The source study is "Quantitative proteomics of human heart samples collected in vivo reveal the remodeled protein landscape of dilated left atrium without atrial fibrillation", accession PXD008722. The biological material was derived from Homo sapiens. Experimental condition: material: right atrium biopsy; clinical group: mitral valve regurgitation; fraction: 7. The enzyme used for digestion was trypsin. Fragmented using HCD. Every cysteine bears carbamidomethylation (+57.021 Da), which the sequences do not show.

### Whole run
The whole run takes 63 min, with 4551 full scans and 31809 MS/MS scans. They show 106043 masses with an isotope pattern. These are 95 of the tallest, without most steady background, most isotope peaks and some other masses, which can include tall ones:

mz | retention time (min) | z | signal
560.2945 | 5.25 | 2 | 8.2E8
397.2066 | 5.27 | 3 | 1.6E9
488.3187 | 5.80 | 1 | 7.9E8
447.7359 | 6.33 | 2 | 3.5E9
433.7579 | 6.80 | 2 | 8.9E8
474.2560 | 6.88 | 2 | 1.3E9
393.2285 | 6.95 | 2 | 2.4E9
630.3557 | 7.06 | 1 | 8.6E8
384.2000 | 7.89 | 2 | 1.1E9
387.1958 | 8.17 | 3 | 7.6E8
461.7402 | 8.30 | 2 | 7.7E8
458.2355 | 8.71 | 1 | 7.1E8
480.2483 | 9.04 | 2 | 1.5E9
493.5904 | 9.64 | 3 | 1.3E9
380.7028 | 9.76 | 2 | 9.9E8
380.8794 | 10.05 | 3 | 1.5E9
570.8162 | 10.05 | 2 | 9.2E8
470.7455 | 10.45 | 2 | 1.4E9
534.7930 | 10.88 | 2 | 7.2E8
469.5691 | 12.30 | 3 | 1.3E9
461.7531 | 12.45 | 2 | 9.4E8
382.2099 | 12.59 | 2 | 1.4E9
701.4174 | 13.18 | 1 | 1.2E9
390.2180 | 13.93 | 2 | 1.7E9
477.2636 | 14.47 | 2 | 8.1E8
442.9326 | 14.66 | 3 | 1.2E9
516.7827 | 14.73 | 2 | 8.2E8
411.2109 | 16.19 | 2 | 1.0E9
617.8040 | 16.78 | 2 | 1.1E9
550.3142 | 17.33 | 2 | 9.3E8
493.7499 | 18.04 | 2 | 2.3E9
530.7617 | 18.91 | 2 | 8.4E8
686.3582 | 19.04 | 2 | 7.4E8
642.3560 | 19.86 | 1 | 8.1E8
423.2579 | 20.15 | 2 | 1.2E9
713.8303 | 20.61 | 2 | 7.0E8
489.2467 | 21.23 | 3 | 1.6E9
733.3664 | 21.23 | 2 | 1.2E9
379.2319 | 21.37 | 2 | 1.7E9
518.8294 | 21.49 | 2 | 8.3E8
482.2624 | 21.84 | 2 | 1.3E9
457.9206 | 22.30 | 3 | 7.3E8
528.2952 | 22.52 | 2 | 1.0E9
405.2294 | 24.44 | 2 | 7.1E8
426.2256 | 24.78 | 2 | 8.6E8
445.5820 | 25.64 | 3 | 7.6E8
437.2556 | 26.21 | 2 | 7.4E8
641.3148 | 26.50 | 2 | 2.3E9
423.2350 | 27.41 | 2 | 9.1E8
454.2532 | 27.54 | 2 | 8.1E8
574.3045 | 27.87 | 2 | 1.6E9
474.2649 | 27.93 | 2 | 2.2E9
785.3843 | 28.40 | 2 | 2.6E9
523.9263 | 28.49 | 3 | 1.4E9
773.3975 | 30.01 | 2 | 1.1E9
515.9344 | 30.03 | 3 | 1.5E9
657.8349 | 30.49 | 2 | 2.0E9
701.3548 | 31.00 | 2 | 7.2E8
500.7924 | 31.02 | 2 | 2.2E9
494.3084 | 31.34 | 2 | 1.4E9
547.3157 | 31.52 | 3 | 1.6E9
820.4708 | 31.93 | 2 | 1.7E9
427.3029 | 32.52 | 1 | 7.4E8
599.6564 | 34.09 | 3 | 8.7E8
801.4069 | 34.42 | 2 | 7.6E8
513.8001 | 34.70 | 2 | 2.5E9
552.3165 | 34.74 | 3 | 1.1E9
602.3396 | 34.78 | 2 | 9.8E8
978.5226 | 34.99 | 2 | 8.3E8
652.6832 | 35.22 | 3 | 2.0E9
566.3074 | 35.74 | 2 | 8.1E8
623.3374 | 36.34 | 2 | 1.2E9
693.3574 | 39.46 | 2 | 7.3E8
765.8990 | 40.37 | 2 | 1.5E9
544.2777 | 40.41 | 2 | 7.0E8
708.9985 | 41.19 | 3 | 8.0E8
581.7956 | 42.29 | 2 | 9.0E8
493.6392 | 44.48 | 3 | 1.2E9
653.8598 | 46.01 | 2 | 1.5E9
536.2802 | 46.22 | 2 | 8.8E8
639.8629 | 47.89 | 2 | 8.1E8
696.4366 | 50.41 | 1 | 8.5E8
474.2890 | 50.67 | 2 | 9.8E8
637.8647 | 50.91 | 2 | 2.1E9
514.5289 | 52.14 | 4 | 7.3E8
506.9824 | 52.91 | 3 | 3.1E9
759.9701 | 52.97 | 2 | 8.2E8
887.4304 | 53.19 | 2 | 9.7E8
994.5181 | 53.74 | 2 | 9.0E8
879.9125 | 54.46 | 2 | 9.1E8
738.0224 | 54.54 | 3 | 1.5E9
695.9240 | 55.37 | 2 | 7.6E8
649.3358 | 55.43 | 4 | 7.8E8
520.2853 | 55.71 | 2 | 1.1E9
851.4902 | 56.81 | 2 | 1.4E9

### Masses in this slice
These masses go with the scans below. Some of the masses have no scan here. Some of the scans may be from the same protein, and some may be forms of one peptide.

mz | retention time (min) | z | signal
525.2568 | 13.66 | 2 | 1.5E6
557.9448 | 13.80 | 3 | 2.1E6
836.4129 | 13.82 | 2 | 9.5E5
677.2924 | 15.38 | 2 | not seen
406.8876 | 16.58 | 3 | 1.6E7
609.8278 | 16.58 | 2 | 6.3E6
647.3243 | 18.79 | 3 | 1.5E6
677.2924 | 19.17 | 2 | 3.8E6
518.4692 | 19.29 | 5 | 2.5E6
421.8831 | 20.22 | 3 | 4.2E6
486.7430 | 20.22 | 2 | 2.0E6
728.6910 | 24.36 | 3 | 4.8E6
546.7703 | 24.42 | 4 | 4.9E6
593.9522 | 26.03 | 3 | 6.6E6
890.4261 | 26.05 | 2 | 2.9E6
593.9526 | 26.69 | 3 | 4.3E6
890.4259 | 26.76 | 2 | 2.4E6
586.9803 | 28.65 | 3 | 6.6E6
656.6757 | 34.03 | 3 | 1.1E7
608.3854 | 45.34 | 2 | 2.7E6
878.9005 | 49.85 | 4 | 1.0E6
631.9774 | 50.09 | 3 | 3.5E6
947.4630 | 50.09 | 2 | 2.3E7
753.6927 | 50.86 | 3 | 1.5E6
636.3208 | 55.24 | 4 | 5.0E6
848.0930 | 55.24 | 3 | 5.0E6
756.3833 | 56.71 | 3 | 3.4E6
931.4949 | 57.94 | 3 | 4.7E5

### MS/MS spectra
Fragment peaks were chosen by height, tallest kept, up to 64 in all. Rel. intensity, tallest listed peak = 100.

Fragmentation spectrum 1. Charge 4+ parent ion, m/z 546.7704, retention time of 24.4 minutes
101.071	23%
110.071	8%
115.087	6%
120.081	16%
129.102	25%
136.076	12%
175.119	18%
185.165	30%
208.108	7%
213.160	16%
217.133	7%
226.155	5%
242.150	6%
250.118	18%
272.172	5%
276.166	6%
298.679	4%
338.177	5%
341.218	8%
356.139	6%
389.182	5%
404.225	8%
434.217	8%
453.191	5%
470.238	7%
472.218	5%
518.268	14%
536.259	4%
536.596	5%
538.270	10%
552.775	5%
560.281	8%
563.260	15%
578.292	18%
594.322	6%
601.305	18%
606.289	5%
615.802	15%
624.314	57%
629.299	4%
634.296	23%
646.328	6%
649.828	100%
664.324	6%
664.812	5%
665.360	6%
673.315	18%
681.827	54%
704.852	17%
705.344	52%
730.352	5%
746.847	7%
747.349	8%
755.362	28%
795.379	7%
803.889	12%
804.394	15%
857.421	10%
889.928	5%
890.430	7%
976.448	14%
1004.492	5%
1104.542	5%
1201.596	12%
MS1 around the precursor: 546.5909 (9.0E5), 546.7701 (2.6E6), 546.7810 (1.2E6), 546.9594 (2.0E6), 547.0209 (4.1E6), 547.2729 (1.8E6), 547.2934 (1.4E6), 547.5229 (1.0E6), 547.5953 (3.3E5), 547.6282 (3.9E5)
Best hit: NYKTAPFDSRFPNQNQTR - 0.99
Source protein: Cytochrome c oxidase subunit 6B1 (COX6B1, P14854)
Labelled peaks:
ion	m/z
Q immonium	101.071
F immonium	120.081
Y immonium	136.076
y1	175.119
a2	250.118
y2	276.166
b6 2+	338.177
b3-NH3	389.182
y3	404.225
internal QNQT	472.218
y4	518.268
y13 3+	536.259
y13 3+ iso1	536.596
b5-H2O	560.281
b5	578.292
y10-NH3 2+	615.802
y10 2+	624.314
y5-NH3	629.299
y5	646.328
b11 2+	664.324
y11-NH3 2+	673.315
y11 2+	681.827
y12-NH3 2+	746.847
y12-NH3 2+ iso1	747.349
y12 2+	755.362
y13-NH3 2+	795.379
y13 2+	803.889
y13 2+ iso1	804.394
y7	857.421
y15 2+	889.928
y15 2+ iso1	890.430
y8	1004.492
Further peaks fit a co-eluting peptide: VLQPPKGDVAAECVR/3 at m/z 546.96, with b2 213.160, b3 341.218, y3 434.217, y4 563.260, y5 634.296, y9 976.448, y10 1104.542, y11 1201.596

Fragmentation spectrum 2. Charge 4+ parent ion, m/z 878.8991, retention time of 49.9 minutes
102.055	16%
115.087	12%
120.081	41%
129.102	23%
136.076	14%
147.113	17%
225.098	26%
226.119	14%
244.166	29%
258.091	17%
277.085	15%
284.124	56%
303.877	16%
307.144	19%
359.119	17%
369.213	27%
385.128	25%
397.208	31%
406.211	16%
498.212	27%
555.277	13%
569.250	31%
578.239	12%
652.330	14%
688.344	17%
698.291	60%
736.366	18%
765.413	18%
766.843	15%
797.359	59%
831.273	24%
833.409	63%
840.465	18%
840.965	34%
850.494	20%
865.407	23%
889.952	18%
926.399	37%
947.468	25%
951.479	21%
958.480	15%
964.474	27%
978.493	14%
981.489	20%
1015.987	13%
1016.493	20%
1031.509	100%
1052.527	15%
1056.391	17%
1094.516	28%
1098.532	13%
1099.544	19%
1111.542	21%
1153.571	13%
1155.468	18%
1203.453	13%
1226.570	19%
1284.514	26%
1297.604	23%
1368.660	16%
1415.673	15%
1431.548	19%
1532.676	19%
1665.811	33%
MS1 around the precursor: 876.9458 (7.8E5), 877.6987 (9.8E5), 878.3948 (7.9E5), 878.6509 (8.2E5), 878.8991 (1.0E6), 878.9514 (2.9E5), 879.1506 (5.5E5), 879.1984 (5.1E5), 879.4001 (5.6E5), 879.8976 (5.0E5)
Best hit: AHMEDSCPQFLGPSPLVIPM[Oxidation]NHETDVNFQGK at M+1 - 0.50
Source protein: Plexin-B2 (PLXNB2, O15031), if the peptide is right
Labelled peaks:
ion	m/z
E immonium	102.055
F immonium	120.081
y1-H2O	129.102
y1	147.113
y17 3+	652.330
y13 2+	766.843
b7	831.273
b9	1056.391
y20 2+	1098.532
b10	1203.453
y13	1532.676

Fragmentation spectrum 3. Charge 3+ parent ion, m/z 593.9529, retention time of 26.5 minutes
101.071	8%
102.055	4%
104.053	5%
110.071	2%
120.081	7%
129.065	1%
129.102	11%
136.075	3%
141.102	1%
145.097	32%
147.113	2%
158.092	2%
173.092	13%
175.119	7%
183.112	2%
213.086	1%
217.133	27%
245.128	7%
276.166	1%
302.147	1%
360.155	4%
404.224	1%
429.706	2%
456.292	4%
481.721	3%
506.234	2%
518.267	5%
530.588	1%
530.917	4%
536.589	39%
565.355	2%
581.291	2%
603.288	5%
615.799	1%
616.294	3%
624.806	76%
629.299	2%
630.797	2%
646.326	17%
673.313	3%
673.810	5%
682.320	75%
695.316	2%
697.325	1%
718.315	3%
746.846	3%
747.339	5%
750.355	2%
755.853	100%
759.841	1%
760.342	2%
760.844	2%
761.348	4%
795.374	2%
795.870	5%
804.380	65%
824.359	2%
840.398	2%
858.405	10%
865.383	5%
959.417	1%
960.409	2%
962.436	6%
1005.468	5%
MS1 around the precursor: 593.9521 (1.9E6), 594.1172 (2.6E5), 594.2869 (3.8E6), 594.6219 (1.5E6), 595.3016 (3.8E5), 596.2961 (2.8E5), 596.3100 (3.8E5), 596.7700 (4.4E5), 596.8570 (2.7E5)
Against scan 1, the neutral mass is about 404.22 Da lighter. Recurring here: scan 1's y1, y2, y3, y4 and y5.
Best hit: TAPFDSRFPN[Deamidated]QNQTR - 0.99
Source protein: Cytochrome c oxidase subunit 6B1 (COX6B1, P14854)
Labelled peaks:
ion	m/z
Q immonium	101.071
F immonium	120.081
a2	145.097
y1-NH3	158.092
b2	173.092
y1	175.119
internal PN[Deamidated]	213.086
internal PF-CO	217.133
internal PF	245.128
y2	276.166
internal PFD	360.155
y3	404.224
y7 2+	429.706
internal FDSR	506.234
y4	518.267
y13 3+	536.589
y9 2+	581.291
internal PFDSR	603.288
y10-H2O 2+	615.799
y10-NH3 2+	616.294
y10 2+	624.806
y5-NH3	629.299
y5	646.326
y11-H2O 2+	673.313
y11-NH3 2+	673.810
y11 2+	682.320
y12-H2O 2+	746.846
y12-NH3 2+	747.339
internal PFDSRF	750.355
y12 2+	755.853
y6	761.348
y13-H2O 2+	795.374
y13-NH3 2+	795.870
y13 2+	804.380
y7-H2O	840.398
y7	858.405
y8	1005.468

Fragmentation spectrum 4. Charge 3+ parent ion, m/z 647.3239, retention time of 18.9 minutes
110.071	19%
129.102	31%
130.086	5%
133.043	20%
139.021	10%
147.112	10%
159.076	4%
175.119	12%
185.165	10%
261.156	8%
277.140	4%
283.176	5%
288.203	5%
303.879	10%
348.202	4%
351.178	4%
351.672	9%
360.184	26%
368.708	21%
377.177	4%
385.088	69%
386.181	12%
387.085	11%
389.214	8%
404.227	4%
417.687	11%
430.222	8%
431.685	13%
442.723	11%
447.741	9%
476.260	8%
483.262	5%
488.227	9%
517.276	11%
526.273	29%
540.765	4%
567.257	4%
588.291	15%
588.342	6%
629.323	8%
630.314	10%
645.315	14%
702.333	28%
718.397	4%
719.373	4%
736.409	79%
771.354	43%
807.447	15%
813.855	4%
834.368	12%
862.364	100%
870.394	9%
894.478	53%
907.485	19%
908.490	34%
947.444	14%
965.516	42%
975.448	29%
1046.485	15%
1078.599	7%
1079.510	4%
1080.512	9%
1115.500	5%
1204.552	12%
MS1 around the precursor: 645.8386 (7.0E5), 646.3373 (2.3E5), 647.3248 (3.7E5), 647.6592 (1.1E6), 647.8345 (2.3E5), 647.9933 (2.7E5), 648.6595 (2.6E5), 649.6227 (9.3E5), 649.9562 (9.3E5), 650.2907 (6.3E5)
Best hit: RICGTGGCLASAPLHQNK - 0.99
Source protein: SPRY domain-containing protein 7 (SPRYD7, Q5W111)
Labelled peaks:
ion	m/z
H immonium	110.071
y1-H2O	129.102
y1-NH3	130.086
C(cam) immonium	133.043
y1	147.112
internal GT	159.076
y2	261.156
internal PLH	348.202
b7 2+	351.672
y6 2+	368.708
y3	389.214
y7 2+	404.227
b3	430.222
b8 2+	431.685
y8 2+	447.741
internal PLHQ	476.260
y9 2+	483.262
b9 2+	488.227
y4	526.273
b11 2+	567.257
b5	588.291
b6	645.315
b7	702.333
y6	736.409
y7	807.447
a8	834.368
b8	862.364
y8	894.478
y9	965.516
b9	975.448
b10	1046.485
y10	1078.599
b11-H2O	1115.500
b12	1204.552

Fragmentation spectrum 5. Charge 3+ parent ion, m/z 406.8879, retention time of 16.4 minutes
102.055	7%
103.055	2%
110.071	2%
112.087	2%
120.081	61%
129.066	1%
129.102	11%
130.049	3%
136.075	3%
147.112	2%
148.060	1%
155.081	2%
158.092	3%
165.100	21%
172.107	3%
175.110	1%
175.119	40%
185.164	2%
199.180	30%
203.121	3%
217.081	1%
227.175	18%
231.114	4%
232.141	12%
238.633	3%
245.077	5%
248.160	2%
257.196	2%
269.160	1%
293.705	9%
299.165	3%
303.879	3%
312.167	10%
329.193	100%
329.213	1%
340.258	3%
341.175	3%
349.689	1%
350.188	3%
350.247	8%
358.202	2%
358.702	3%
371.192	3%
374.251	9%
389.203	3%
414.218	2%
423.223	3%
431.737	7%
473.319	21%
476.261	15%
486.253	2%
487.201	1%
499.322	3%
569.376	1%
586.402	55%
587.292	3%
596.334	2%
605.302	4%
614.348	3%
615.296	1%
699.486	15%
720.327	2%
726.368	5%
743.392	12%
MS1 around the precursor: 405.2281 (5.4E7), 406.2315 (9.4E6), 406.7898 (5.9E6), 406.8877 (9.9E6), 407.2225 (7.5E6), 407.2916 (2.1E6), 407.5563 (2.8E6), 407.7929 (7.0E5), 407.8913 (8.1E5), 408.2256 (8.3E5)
Best hit: KKLEDEFPGR - 0.99
Source protein: Selenoprotein W (SELENOW, P63302)
Labelled peaks:
ion	m/z
E immonium	102.055
R-NH3 immonium	112.087
F immonium	120.081
b2 2+	129.102
internal PG	155.081
y1-NH3	158.092
y3 2+	165.100
y1	175.119
internal ED-CO	217.081
y2	232.141
y4 2+	238.633
internal ED	245.077
b2	257.196
b5-NH3 2+	299.165
y3-NH3	312.167
y3	329.193
y4	476.261
internal KLED	486.253
internal LEDE	487.201
b4	499.322
y5-H2O	587.292
b5-H2O	596.334
y5	605.302
b5	614.348
y6	720.327
b6-NH3	726.368
b6	743.392
Further peaks fit a co-eluting peptide: ILLVAKR/2 at m/z 406.79, with b2 227.175, b3 340.258, y3 374.251, y4 473.319, y5 586.402, y6 699.486

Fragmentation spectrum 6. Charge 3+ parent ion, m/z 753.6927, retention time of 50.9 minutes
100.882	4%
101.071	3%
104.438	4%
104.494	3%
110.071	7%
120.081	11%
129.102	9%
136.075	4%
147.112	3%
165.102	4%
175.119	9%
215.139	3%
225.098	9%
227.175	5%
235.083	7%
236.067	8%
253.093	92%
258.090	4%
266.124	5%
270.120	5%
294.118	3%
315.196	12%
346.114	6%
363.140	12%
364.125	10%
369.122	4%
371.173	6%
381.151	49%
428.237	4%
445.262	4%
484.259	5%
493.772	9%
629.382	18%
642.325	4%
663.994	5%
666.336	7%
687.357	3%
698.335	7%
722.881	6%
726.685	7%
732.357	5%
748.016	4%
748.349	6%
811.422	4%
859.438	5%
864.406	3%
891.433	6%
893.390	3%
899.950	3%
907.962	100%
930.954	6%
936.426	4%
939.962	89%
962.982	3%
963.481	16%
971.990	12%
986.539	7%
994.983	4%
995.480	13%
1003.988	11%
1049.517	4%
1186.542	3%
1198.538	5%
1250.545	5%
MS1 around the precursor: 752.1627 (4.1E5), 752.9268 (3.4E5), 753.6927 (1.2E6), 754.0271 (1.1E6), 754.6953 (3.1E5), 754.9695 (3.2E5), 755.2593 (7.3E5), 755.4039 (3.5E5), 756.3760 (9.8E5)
Best hit: DHQPCIIFM[Oxidation]DEIDAIGGRR - 0.99
Source protein: 26S proteasome regulatory subunit 10B (PSMC6, P62333)
Labelled peaks:
ion	m/z
Q immonium	101.071
H immonium	110.071
F immonium	120.081
y1	175.119
a2	225.098
internal II	227.175
b2-H2O	235.083
b2	253.093
internal PC	258.090
internal HQ	266.124
y6 2+	315.196
b3-H2O	363.140
b3-NH3	364.125
internal PCI	371.173
b3	381.151
y4-NH3	428.237
y4	445.262
internal PCII	484.259
y9 2+	493.772
y6	629.382
y12-CH4SO 2+	666.336
y12 2+	698.335
precursor-CH4SO 3+	732.357
precursor-NH3 3+	748.016
precursor-NH3 3+ iso1	748.349
y14 2+	811.422
y15-CH4SO 2+	859.438
b7	864.406
y15 2+	891.433
y16-CH4SO 2+	907.962
y16-H2O 2+	930.954
b16 2+	936.426
y16 2+	939.962
y17-CH4SO 2+	971.990
y9	986.539
y17-H2O 2+	994.983
y17-NH3 2+	995.480
y17 2+	1003.988

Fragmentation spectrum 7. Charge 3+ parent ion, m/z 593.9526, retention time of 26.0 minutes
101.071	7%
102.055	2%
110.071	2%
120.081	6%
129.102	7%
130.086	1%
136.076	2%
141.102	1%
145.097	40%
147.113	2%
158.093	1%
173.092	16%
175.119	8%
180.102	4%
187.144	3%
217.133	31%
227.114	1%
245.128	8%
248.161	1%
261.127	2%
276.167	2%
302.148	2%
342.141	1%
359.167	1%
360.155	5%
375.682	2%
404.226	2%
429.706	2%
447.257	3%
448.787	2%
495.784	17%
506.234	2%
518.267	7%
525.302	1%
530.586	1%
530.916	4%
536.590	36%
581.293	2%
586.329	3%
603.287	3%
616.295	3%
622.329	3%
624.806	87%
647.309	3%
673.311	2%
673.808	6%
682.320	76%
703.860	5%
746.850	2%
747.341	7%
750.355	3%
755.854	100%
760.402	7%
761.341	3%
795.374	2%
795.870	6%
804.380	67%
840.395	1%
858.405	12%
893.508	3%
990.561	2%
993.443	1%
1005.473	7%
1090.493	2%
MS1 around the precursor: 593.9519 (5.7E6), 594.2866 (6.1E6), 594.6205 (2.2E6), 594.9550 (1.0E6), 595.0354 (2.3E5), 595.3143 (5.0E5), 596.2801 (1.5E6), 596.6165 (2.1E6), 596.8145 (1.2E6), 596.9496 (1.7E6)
Same precursor as scan 3. A modification may sit on another residue here, which would move the fragments between the two sites. Shared peaks include that scan's y7 2+, y8, y9 2+, y10 2+, y11 2+, y12 2+, y13 2+ and y13 3+.
Best hit: TAPFDSRFPNQ[Deamidated]NQTR - 0.85 or TAPFDSRFPN[Deamidated]QNQTR - 0.10
Positional isomers that this scan does not fully resolve.
Source protein: Cytochrome c oxidase subunit 6B1 (COX6B1, P14854)
Labelled peaks for the first candidate:
ion	m/z
Q immonium	101.071
F immonium	120.081
a2	145.097
y1-NH3	158.093
b2	173.092
y1	175.119
internal PF-CO	217.133
internal PF	245.128
y2	276.167
internal DSR	359.167
internal PFD	360.155
y3	404.226
y7 2+	429.706
internal FDSR	506.234
y4	518.267
y13 3+	536.590
y9 2+	581.293
internal PFDSR	603.287
y10-NH3 2+	616.295
y10 2+	624.806
y5	647.309
y11-H2O 2+	673.311
y11-NH3 2+	673.808
y11 2+	682.320
y12-H2O 2+	746.850
y12-NH3 2+	747.341
internal PFDSRF	750.355
y12 2+	755.854
y13-H2O 2+	795.374
y13-NH3 2+	795.870
y13 2+	804.380
y7-H2O	840.395
y7	858.405
y8	1005.473

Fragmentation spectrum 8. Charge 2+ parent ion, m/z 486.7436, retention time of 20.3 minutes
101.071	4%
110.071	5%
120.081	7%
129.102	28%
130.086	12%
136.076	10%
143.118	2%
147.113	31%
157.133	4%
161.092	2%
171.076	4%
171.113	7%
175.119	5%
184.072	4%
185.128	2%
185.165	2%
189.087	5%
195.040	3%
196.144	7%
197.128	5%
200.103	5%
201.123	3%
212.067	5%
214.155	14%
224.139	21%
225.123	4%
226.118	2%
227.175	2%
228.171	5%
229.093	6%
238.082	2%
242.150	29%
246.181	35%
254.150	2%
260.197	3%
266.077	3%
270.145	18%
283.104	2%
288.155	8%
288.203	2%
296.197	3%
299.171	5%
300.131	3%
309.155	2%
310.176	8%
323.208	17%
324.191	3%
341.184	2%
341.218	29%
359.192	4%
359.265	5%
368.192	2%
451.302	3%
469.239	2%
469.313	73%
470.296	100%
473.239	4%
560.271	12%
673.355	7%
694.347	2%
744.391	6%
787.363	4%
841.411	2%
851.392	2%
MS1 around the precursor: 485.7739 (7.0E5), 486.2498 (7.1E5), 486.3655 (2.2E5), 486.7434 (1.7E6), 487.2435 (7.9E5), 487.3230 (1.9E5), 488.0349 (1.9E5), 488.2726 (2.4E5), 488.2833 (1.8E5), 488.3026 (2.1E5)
Best hit: NNALSYYK - 0.99
Source protein: Ceramide transfer protein (CERT1, Q9Y5P4)
Labelled peaks:
ion	m/z
y1-H2O	129.102
y1-NH3	130.086
Y immonium	136.076
y1	147.113
b2-NH3	212.067
b2	229.093
b3-NH3	283.104
b3	300.131
y2	310.176
y3	473.239
y4	560.271
y5	673.355
y6	744.391
y7-NH3	841.411

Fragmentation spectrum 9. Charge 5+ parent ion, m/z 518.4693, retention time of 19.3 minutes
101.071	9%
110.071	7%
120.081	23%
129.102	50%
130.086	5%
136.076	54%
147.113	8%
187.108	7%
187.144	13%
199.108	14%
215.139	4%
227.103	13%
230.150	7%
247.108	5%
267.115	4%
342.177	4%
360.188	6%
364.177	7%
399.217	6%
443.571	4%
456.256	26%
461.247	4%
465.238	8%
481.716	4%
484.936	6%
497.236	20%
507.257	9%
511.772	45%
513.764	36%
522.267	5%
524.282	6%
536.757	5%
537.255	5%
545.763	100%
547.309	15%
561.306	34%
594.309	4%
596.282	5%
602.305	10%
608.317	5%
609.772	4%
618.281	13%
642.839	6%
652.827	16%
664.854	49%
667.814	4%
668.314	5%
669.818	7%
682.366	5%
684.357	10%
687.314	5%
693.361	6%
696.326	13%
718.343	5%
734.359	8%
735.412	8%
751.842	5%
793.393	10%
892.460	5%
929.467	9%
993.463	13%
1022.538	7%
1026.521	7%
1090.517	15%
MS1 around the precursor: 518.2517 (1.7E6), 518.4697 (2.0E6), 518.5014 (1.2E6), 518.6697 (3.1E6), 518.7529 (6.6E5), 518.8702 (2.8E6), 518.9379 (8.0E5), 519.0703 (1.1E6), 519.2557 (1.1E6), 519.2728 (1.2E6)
Best hit: no reliable match

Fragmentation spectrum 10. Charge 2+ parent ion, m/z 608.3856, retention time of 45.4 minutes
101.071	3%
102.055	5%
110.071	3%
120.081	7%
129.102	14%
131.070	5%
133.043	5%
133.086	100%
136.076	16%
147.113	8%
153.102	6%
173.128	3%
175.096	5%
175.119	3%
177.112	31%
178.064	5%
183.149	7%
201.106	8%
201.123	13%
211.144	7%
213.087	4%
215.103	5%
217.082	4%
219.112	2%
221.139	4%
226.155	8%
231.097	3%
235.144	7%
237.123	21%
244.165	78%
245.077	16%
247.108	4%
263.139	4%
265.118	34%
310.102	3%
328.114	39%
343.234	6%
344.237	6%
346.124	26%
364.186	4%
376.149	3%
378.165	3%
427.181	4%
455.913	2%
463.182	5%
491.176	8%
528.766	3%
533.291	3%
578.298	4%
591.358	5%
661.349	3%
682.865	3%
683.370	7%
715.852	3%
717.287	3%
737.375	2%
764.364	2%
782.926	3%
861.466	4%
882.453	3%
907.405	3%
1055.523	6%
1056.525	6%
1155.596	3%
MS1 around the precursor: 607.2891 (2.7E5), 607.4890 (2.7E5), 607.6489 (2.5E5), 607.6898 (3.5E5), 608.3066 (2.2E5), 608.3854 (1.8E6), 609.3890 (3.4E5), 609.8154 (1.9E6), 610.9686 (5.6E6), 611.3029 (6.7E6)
Best hit: not identified

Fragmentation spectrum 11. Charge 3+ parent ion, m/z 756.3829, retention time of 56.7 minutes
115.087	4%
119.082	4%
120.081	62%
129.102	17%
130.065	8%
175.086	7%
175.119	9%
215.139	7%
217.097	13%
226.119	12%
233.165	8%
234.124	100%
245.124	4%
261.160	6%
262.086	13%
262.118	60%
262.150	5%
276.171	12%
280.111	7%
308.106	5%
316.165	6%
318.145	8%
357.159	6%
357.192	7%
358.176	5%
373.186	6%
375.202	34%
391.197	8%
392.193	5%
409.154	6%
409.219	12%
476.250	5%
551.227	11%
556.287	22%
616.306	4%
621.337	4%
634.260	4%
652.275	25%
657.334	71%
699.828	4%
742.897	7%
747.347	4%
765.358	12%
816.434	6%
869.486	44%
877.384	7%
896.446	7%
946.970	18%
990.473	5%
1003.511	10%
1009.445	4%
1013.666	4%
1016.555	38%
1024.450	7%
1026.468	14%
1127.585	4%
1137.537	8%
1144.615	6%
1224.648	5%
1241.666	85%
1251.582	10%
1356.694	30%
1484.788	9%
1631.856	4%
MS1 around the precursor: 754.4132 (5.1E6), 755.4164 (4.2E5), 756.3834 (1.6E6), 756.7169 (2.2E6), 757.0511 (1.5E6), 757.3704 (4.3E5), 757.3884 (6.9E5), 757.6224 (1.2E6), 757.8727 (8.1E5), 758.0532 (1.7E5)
Best hit: NFITCFKDPQFLVTFFSR - 0.99
Source protein: UPF0598 protein C8orf82 (C8orf82, Q6P1X6)
Labelled peaks:
ion	m/z
F immonium	120.081
y1	175.119
internal IT	215.139
internal PQ	226.119
internal FI-CO	233.165
a2	234.124
y2-NH3	245.124
internal FI	261.160
internal TC	262.086
b2	262.118
y2	262.150
internal FK	276.171
internal CF-CO	280.111
internal CF	308.106
b3-H2O	357.192
b3-NH3	358.176
internal PQF	373.186
b3	375.202
internal FKD	391.197
y3-NH3	392.193
internal TCF	409.154
y3	409.219
b4	476.250
internal CFKD	551.227
y4	556.287
y10 2+	621.337
y5	657.334
b11 2+	699.828
y12 2+	742.897
y13 2+	816.434
y7	869.486
y14 2+	896.446
y15 2+	946.970
b8-NH3	1009.445
y8	1016.555
b8	1026.468
y9-NH3	1127.585
y9	1144.615
y10-NH3	1224.648
y10	1241.666
b10	1251.582
y11	1356.694
y12	1484.788
y13	1631.856

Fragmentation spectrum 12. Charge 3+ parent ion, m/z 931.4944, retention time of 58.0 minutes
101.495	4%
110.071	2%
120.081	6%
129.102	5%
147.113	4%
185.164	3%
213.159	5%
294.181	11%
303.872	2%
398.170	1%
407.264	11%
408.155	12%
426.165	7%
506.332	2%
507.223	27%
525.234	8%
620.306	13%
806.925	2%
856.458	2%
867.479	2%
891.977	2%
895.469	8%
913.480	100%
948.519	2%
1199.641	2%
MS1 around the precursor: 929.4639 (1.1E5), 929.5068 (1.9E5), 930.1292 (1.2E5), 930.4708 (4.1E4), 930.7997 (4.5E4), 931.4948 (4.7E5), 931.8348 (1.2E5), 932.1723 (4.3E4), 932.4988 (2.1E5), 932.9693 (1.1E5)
Best hit: no confident match

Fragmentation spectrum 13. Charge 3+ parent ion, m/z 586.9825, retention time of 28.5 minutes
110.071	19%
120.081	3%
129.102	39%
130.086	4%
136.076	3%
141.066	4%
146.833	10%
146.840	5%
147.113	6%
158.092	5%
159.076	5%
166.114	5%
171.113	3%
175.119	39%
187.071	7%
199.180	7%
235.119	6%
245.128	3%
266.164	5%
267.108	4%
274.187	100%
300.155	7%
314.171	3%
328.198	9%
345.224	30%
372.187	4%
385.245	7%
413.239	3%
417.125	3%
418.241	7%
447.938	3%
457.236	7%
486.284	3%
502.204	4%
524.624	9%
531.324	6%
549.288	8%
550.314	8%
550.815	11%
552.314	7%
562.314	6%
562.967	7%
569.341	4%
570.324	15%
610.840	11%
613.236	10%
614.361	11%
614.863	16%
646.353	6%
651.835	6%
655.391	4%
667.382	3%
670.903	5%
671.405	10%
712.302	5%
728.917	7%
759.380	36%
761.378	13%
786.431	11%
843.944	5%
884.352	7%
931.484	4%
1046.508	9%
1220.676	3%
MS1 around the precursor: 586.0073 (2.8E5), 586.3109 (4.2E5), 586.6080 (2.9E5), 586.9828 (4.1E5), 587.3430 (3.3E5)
Best hit: IKSQLEGLEESVRDR - 0.55
Source protein: Plexin-B2 (PLXNB2, O15031), if the peptide is right
Labelled peaks:
ion	m/z
y1-NH3	158.092
y1	175.119
y6-H2O 2+	372.187
y14 3+	549.288
y11 2+	651.835
y13 2+	759.380
y6	761.378

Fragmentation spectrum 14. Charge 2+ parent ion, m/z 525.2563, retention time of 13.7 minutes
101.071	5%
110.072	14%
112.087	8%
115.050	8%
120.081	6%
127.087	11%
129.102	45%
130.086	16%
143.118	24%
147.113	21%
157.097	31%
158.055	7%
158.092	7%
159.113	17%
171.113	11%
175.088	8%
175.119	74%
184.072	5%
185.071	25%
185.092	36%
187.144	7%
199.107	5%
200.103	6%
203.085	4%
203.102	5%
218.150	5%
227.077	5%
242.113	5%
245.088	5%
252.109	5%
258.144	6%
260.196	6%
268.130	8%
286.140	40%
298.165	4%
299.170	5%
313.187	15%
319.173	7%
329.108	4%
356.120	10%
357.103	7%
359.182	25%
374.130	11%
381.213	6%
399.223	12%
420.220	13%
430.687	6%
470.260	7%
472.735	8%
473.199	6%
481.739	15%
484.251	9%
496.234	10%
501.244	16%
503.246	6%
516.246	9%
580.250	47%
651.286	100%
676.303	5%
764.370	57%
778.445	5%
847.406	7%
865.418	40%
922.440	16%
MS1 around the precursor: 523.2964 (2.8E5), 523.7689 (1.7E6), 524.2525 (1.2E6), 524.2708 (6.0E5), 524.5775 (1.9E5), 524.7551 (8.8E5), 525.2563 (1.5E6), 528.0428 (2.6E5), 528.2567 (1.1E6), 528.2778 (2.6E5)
Best hit: no reliable match

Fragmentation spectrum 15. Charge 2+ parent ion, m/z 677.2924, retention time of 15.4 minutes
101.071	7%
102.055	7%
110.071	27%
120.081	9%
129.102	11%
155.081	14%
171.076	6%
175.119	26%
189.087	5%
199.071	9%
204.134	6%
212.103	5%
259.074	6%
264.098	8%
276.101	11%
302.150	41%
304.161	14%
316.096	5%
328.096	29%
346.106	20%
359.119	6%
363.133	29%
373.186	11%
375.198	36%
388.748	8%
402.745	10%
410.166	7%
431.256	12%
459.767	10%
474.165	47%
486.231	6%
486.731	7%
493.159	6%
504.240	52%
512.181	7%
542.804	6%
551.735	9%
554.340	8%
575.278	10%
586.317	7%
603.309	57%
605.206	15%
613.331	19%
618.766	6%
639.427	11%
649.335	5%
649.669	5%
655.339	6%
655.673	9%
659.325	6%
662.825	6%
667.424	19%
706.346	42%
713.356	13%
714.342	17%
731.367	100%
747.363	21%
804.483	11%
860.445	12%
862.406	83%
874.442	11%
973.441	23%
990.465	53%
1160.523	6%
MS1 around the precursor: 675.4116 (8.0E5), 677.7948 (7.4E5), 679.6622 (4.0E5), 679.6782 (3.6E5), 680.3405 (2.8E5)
Best hit: ESM[Oxidation]QMQVEAER - 0.99
Source protein: Stomatin-like protein 2, mitochondrial (STOML2, Q9UJZ1)
Labelled peaks:
ion	m/z
Q immonium	101.071
a1	102.055
y1	175.119
a2	189.087
b2-H2O	199.071
internal M[Oxidation]Q	276.101
y2	304.161
b3-H2O	346.106
internal SM[Oxidation]Q	363.133
y3	375.198
b4-H2O	474.165
y4-H2O	486.231
y8-H2O 2+	486.731
y4	504.240
y5	603.309
b5-H2O	605.206
y6-H2O	713.356
y6-NH3	714.342
y6	731.367
y7	862.406
y8-NH3	973.441
y8	990.465

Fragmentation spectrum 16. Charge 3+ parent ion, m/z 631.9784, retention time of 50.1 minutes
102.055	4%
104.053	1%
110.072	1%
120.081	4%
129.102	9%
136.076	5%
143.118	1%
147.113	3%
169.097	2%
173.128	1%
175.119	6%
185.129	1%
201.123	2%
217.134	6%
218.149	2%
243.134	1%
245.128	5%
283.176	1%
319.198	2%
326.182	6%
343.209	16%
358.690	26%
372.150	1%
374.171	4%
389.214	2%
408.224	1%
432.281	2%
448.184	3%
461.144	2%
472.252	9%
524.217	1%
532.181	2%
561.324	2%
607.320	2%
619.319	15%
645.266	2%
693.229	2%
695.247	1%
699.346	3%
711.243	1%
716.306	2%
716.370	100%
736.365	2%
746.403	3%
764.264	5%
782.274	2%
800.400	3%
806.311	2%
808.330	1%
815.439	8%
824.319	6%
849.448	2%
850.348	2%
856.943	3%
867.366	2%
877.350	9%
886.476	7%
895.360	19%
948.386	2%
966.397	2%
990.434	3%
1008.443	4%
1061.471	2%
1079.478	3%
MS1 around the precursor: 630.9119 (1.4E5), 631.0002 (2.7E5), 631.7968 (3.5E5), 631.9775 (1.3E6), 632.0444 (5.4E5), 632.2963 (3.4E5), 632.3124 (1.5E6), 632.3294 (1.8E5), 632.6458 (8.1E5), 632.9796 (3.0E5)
Best hit: LSYCGGGEALAVPFEPAR - 0.99
Source protein: UPF0598 protein C8orf82 (C8orf82, Q6P1X6)
Labelled peaks:
ion	m/z
E immonium	102.055
F immonium	120.081
Y immonium	136.076
internal PA	169.097
a2	173.128
y1	175.119
internal AL	185.129
b2	201.123
internal PF-CO	217.134
internal PF	245.128
y3-NH3	326.182
y3	343.209
y6 2+	358.690
internal PFE	374.171
y7 2+	408.224
y4	472.252
b4	524.217
y5	619.319
y6-NH3	699.346
y6	716.370
b8-H2O	806.311
y7	815.439
b8	824.319
a9	867.366
b9-H2O	877.350
y8	886.476
b9	895.360
b10-H2O	990.434
b10	1008.443
b11-H2O	1061.471
b11	1079.478

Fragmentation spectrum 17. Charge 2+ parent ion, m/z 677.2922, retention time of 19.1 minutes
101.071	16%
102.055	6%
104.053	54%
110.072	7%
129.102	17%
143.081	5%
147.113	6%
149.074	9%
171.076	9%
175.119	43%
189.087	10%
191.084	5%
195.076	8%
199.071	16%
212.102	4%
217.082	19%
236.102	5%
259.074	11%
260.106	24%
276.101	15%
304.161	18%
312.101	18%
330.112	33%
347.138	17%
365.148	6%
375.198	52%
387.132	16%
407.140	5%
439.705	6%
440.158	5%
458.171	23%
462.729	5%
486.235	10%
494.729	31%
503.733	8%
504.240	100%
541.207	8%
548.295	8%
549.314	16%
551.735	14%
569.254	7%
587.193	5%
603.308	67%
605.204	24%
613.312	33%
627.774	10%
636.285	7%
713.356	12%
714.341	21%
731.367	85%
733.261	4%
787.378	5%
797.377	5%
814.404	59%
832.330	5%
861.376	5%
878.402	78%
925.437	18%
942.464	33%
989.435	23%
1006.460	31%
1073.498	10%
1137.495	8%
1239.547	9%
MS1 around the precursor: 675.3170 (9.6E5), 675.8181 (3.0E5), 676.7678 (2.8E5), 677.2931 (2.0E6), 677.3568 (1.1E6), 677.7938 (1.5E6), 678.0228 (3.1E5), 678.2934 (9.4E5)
Same precursor as scan 15, but 4 min later. A modification may sit on another residue here, which would move the fragments between the two sites. Shared peaks include that scan's y1, y2, y3, y4, y5 and y6.
Best hit: ESMQM[Oxidation]QVEAER - 0.99
Source protein: Stomatin-like protein 2, mitochondrial (STOML2, Q9UJZ1)
Labelled peaks:
ion	m/z
Q immonium	101.071
a1	102.055
M immonium	104.053
y1	175.119
a2	189.087
b2-H2O	199.071
b2	217.082
internal MQ	260.106
internal QM[Oxidation]	276.101
y2	304.161
b3-H2O	330.112
internal SMQ	347.138
y3	375.198
internal MQM[Oxidation]	407.140
y7 2+	439.705
b4-H2O	458.171
y4-H2O	486.235
y8-H2O 2+	494.729
y8 2+	503.733
y4	504.240
y9 2+	569.254
y5	603.308
b5-H2O	605.204
y6-H2O	713.356
y6-NH3	714.341
y6	731.367
b6-H2O	733.261
y7-CH4SO	814.404
b7-H2O	832.330
y7-NH3	861.376
y7	878.402
y8-CH4SO	942.464
y8-NH3	989.435
y8	1006.460
y9-CH4SO	1073.498
y9	1137.495

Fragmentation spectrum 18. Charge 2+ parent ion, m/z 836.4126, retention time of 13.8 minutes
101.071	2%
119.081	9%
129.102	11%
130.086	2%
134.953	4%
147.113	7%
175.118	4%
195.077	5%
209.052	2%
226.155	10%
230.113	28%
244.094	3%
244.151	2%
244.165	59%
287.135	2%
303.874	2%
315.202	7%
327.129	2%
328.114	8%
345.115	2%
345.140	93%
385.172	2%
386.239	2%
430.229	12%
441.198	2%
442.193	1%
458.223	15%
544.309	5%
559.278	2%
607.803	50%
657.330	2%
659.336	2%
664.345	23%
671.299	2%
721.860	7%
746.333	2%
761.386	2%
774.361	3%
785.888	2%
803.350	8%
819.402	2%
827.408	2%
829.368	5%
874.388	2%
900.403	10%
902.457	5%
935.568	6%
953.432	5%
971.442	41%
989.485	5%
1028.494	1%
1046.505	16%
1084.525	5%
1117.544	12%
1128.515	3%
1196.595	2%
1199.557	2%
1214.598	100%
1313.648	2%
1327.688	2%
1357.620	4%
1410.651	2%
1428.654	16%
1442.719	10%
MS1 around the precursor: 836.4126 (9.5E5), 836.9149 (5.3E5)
Best hit: TQDLPAGSKDDSAAAPK - 0.99
Source protein: Rho GTPase-activating protein 23 (ARHGAP23, Q9P227)
Labelled peaks:
ion	m/z
Q immonium	101.071
y1-H2O	129.102
y1-NH3	130.086
y1	147.113
y2-H2O	226.155
b2	230.113
internal QD	244.094
y2	244.165
y3	315.202
b3-H2O	327.129
b3-NH3	328.114
b3	345.140
y4	386.239
a4	430.229
b4-NH3	441.198
b4	458.223
y6	544.309
y12 2+	559.278
y13 2+	607.803
y7	659.336
y14 2+	664.345
y15 2+	721.860
y8	774.361
y16 2+	785.888
precursor-H2O 2+	827.408
y9	902.457
y10	989.485
y11-H2O	1028.494
y11	1046.505
y12	1117.544
b11	1128.515
y13-H2O	1196.595
y13	1214.598
y14	1327.688
b14	1357.620
b15-H2O	1410.651
b15	1428.654
y15	1442.719

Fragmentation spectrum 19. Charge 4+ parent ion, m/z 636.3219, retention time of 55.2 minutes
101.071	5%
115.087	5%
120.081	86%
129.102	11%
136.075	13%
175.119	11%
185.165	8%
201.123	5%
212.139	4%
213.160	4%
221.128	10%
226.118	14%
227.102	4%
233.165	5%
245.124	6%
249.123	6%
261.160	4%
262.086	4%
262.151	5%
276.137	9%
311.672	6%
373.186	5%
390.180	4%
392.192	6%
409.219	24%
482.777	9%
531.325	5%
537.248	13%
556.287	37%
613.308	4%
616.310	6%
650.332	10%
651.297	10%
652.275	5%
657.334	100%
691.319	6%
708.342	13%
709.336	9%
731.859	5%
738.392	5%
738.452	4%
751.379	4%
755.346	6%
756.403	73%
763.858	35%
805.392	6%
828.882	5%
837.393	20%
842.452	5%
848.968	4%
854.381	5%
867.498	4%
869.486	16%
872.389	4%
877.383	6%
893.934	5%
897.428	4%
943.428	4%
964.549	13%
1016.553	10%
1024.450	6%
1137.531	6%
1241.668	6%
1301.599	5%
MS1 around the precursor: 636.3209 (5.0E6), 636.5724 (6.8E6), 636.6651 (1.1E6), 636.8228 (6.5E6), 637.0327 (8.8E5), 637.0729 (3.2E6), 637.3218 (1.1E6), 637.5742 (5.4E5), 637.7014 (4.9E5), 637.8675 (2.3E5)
Relative to scan 11, this peptide measures about 275.13 Da heavier. Shared peaks include that scan's y1, y2, y3, y4, y5, y7, y8 and y10. Moved by the same mass, divided by the ion's charge: scan 11's b2 to 537.248 (b4 here), b3 to 650.332 (b5 here), b4 to 751.379 (b6 here), b8 to 1301.599 (b10 here), b11 2+ to 837.393 (b13 2+ here).
Best hit: M[Oxidation]KNFITCFKDPQFLVTFFSR - 0.99
Source protein: UPF0598 protein C8orf82 (C8orf82, Q6P1X6)
Labelled peaks:
ion	m/z
Q immonium	101.071
F immonium	120.081
y1	175.119
internal LV-CO	185.165
internal VT	201.123
b2-CH4SO	212.139
internal LV	213.160
internal TF-CO	221.128
internal PQ	226.118
internal FI-CO	233.165
y2-NH3	245.124
internal TF	249.123
internal FI	261.160
internal TC	262.086
y2	262.151
b2	276.137
internal PQF	373.186
b3	390.180
y3-NH3	392.192
y3	409.219
b4	537.248
y4	556.287
b5	650.332
b10 2+	651.297
y5	657.334
b11-NH3 2+	691.319
y6-H2O	738.392
b6	751.379
b12-NH3 2+	755.346
y6	756.403
b12 2+	763.858
b13-NH3 2+	828.882
b13 2+	837.393
y7	869.486
b14 2+	893.934
y8	1016.553
y10	1241.668
b10	1301.599

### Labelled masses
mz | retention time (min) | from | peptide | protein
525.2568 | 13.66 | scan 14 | unknown | -
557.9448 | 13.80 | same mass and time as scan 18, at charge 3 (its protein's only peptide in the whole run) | TQDLPAGSKDDSAAAPK | ARHGAP23 (rests on one peptide)
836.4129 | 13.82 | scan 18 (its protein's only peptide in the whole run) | TQDLPAGSKDDSAAAPK | ARHGAP23 (rests on one peptide)
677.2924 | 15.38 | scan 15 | ESM[Oxidation]QMQVEAER | STOML2
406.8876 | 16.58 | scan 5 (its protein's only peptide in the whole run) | KKLEDEFPGR | SELENOW (rests on one peptide)
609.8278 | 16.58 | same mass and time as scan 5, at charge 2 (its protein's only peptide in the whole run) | KKLEDEFPGR | SELENOW (rests on one peptide)
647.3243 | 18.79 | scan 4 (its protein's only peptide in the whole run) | RICGTGGCLASAPLHQNK | SPRYD7 (rests on one peptide)
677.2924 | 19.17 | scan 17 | ESMQM[Oxidation]QVEAER | STOML2
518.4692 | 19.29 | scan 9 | unknown | -
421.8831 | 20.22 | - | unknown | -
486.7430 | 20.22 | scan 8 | NNALSYYK | CERT1
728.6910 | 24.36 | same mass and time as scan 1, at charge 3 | NYKTAPFDSRFPNQNQTR | COX6B1
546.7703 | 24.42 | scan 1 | NYKTAPFDSRFPNQNQTR | COX6B1
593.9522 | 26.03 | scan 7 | TAPFDSRFPNQ[Deamidated]NQTR (site uncertain) | COX6B1
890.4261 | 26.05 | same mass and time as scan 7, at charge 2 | TAPFDSRFPNQ[Deamidated]NQTR (site uncertain) | COX6B1
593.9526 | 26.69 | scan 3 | TAPFDSRFPN[Deamidated]QNQTR | COX6B1
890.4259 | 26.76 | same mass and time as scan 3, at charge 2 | TAPFDSRFPN[Deamidated]QNQTR | COX6B1
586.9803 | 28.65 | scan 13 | IKSQLEGLEESVRDR (uncertain) | PLXNB2, if the peptide is right
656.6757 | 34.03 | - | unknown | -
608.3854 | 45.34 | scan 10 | unknown | -
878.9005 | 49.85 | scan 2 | AHMEDSCPQFLGPSPLVIPM[Oxidation]NHETDVNFQGK at M+1 (uncertain) | PLXNB2, if the peptide is right
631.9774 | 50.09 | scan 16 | LSYCGGGEALAVPFEPAR | C8orf82
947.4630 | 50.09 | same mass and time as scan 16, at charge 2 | LSYCGGGEALAVPFEPAR | C8orf82
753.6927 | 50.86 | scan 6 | DHQPCIIFM[Oxidation]DEIDAIGGRR | PSMC6
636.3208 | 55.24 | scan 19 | M[Oxidation]KNFITCFKDPQFLVTFFSR | C8orf82
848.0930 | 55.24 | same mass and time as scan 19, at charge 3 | M[Oxidation]KNFITCFKDPQFLVTFFSR | C8orf82
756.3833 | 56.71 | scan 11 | NFITCFKDPQFLVTFFSR | C8orf82
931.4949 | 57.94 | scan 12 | unknown | -

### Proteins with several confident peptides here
- Scans 1, 3 and 7: 2 peptides of Cytochrome c oxidase subunit 6B1 (COX6B1, P14854). These scans cover residues 11-28 of its 86 residues.
- Scans 11, 16 and 19: 3 peptides of UPF0598 protein C8orf82 (C8orf82, Q6P1X6). These scans cover residues 60-79 and 127-144 of its 216 residues.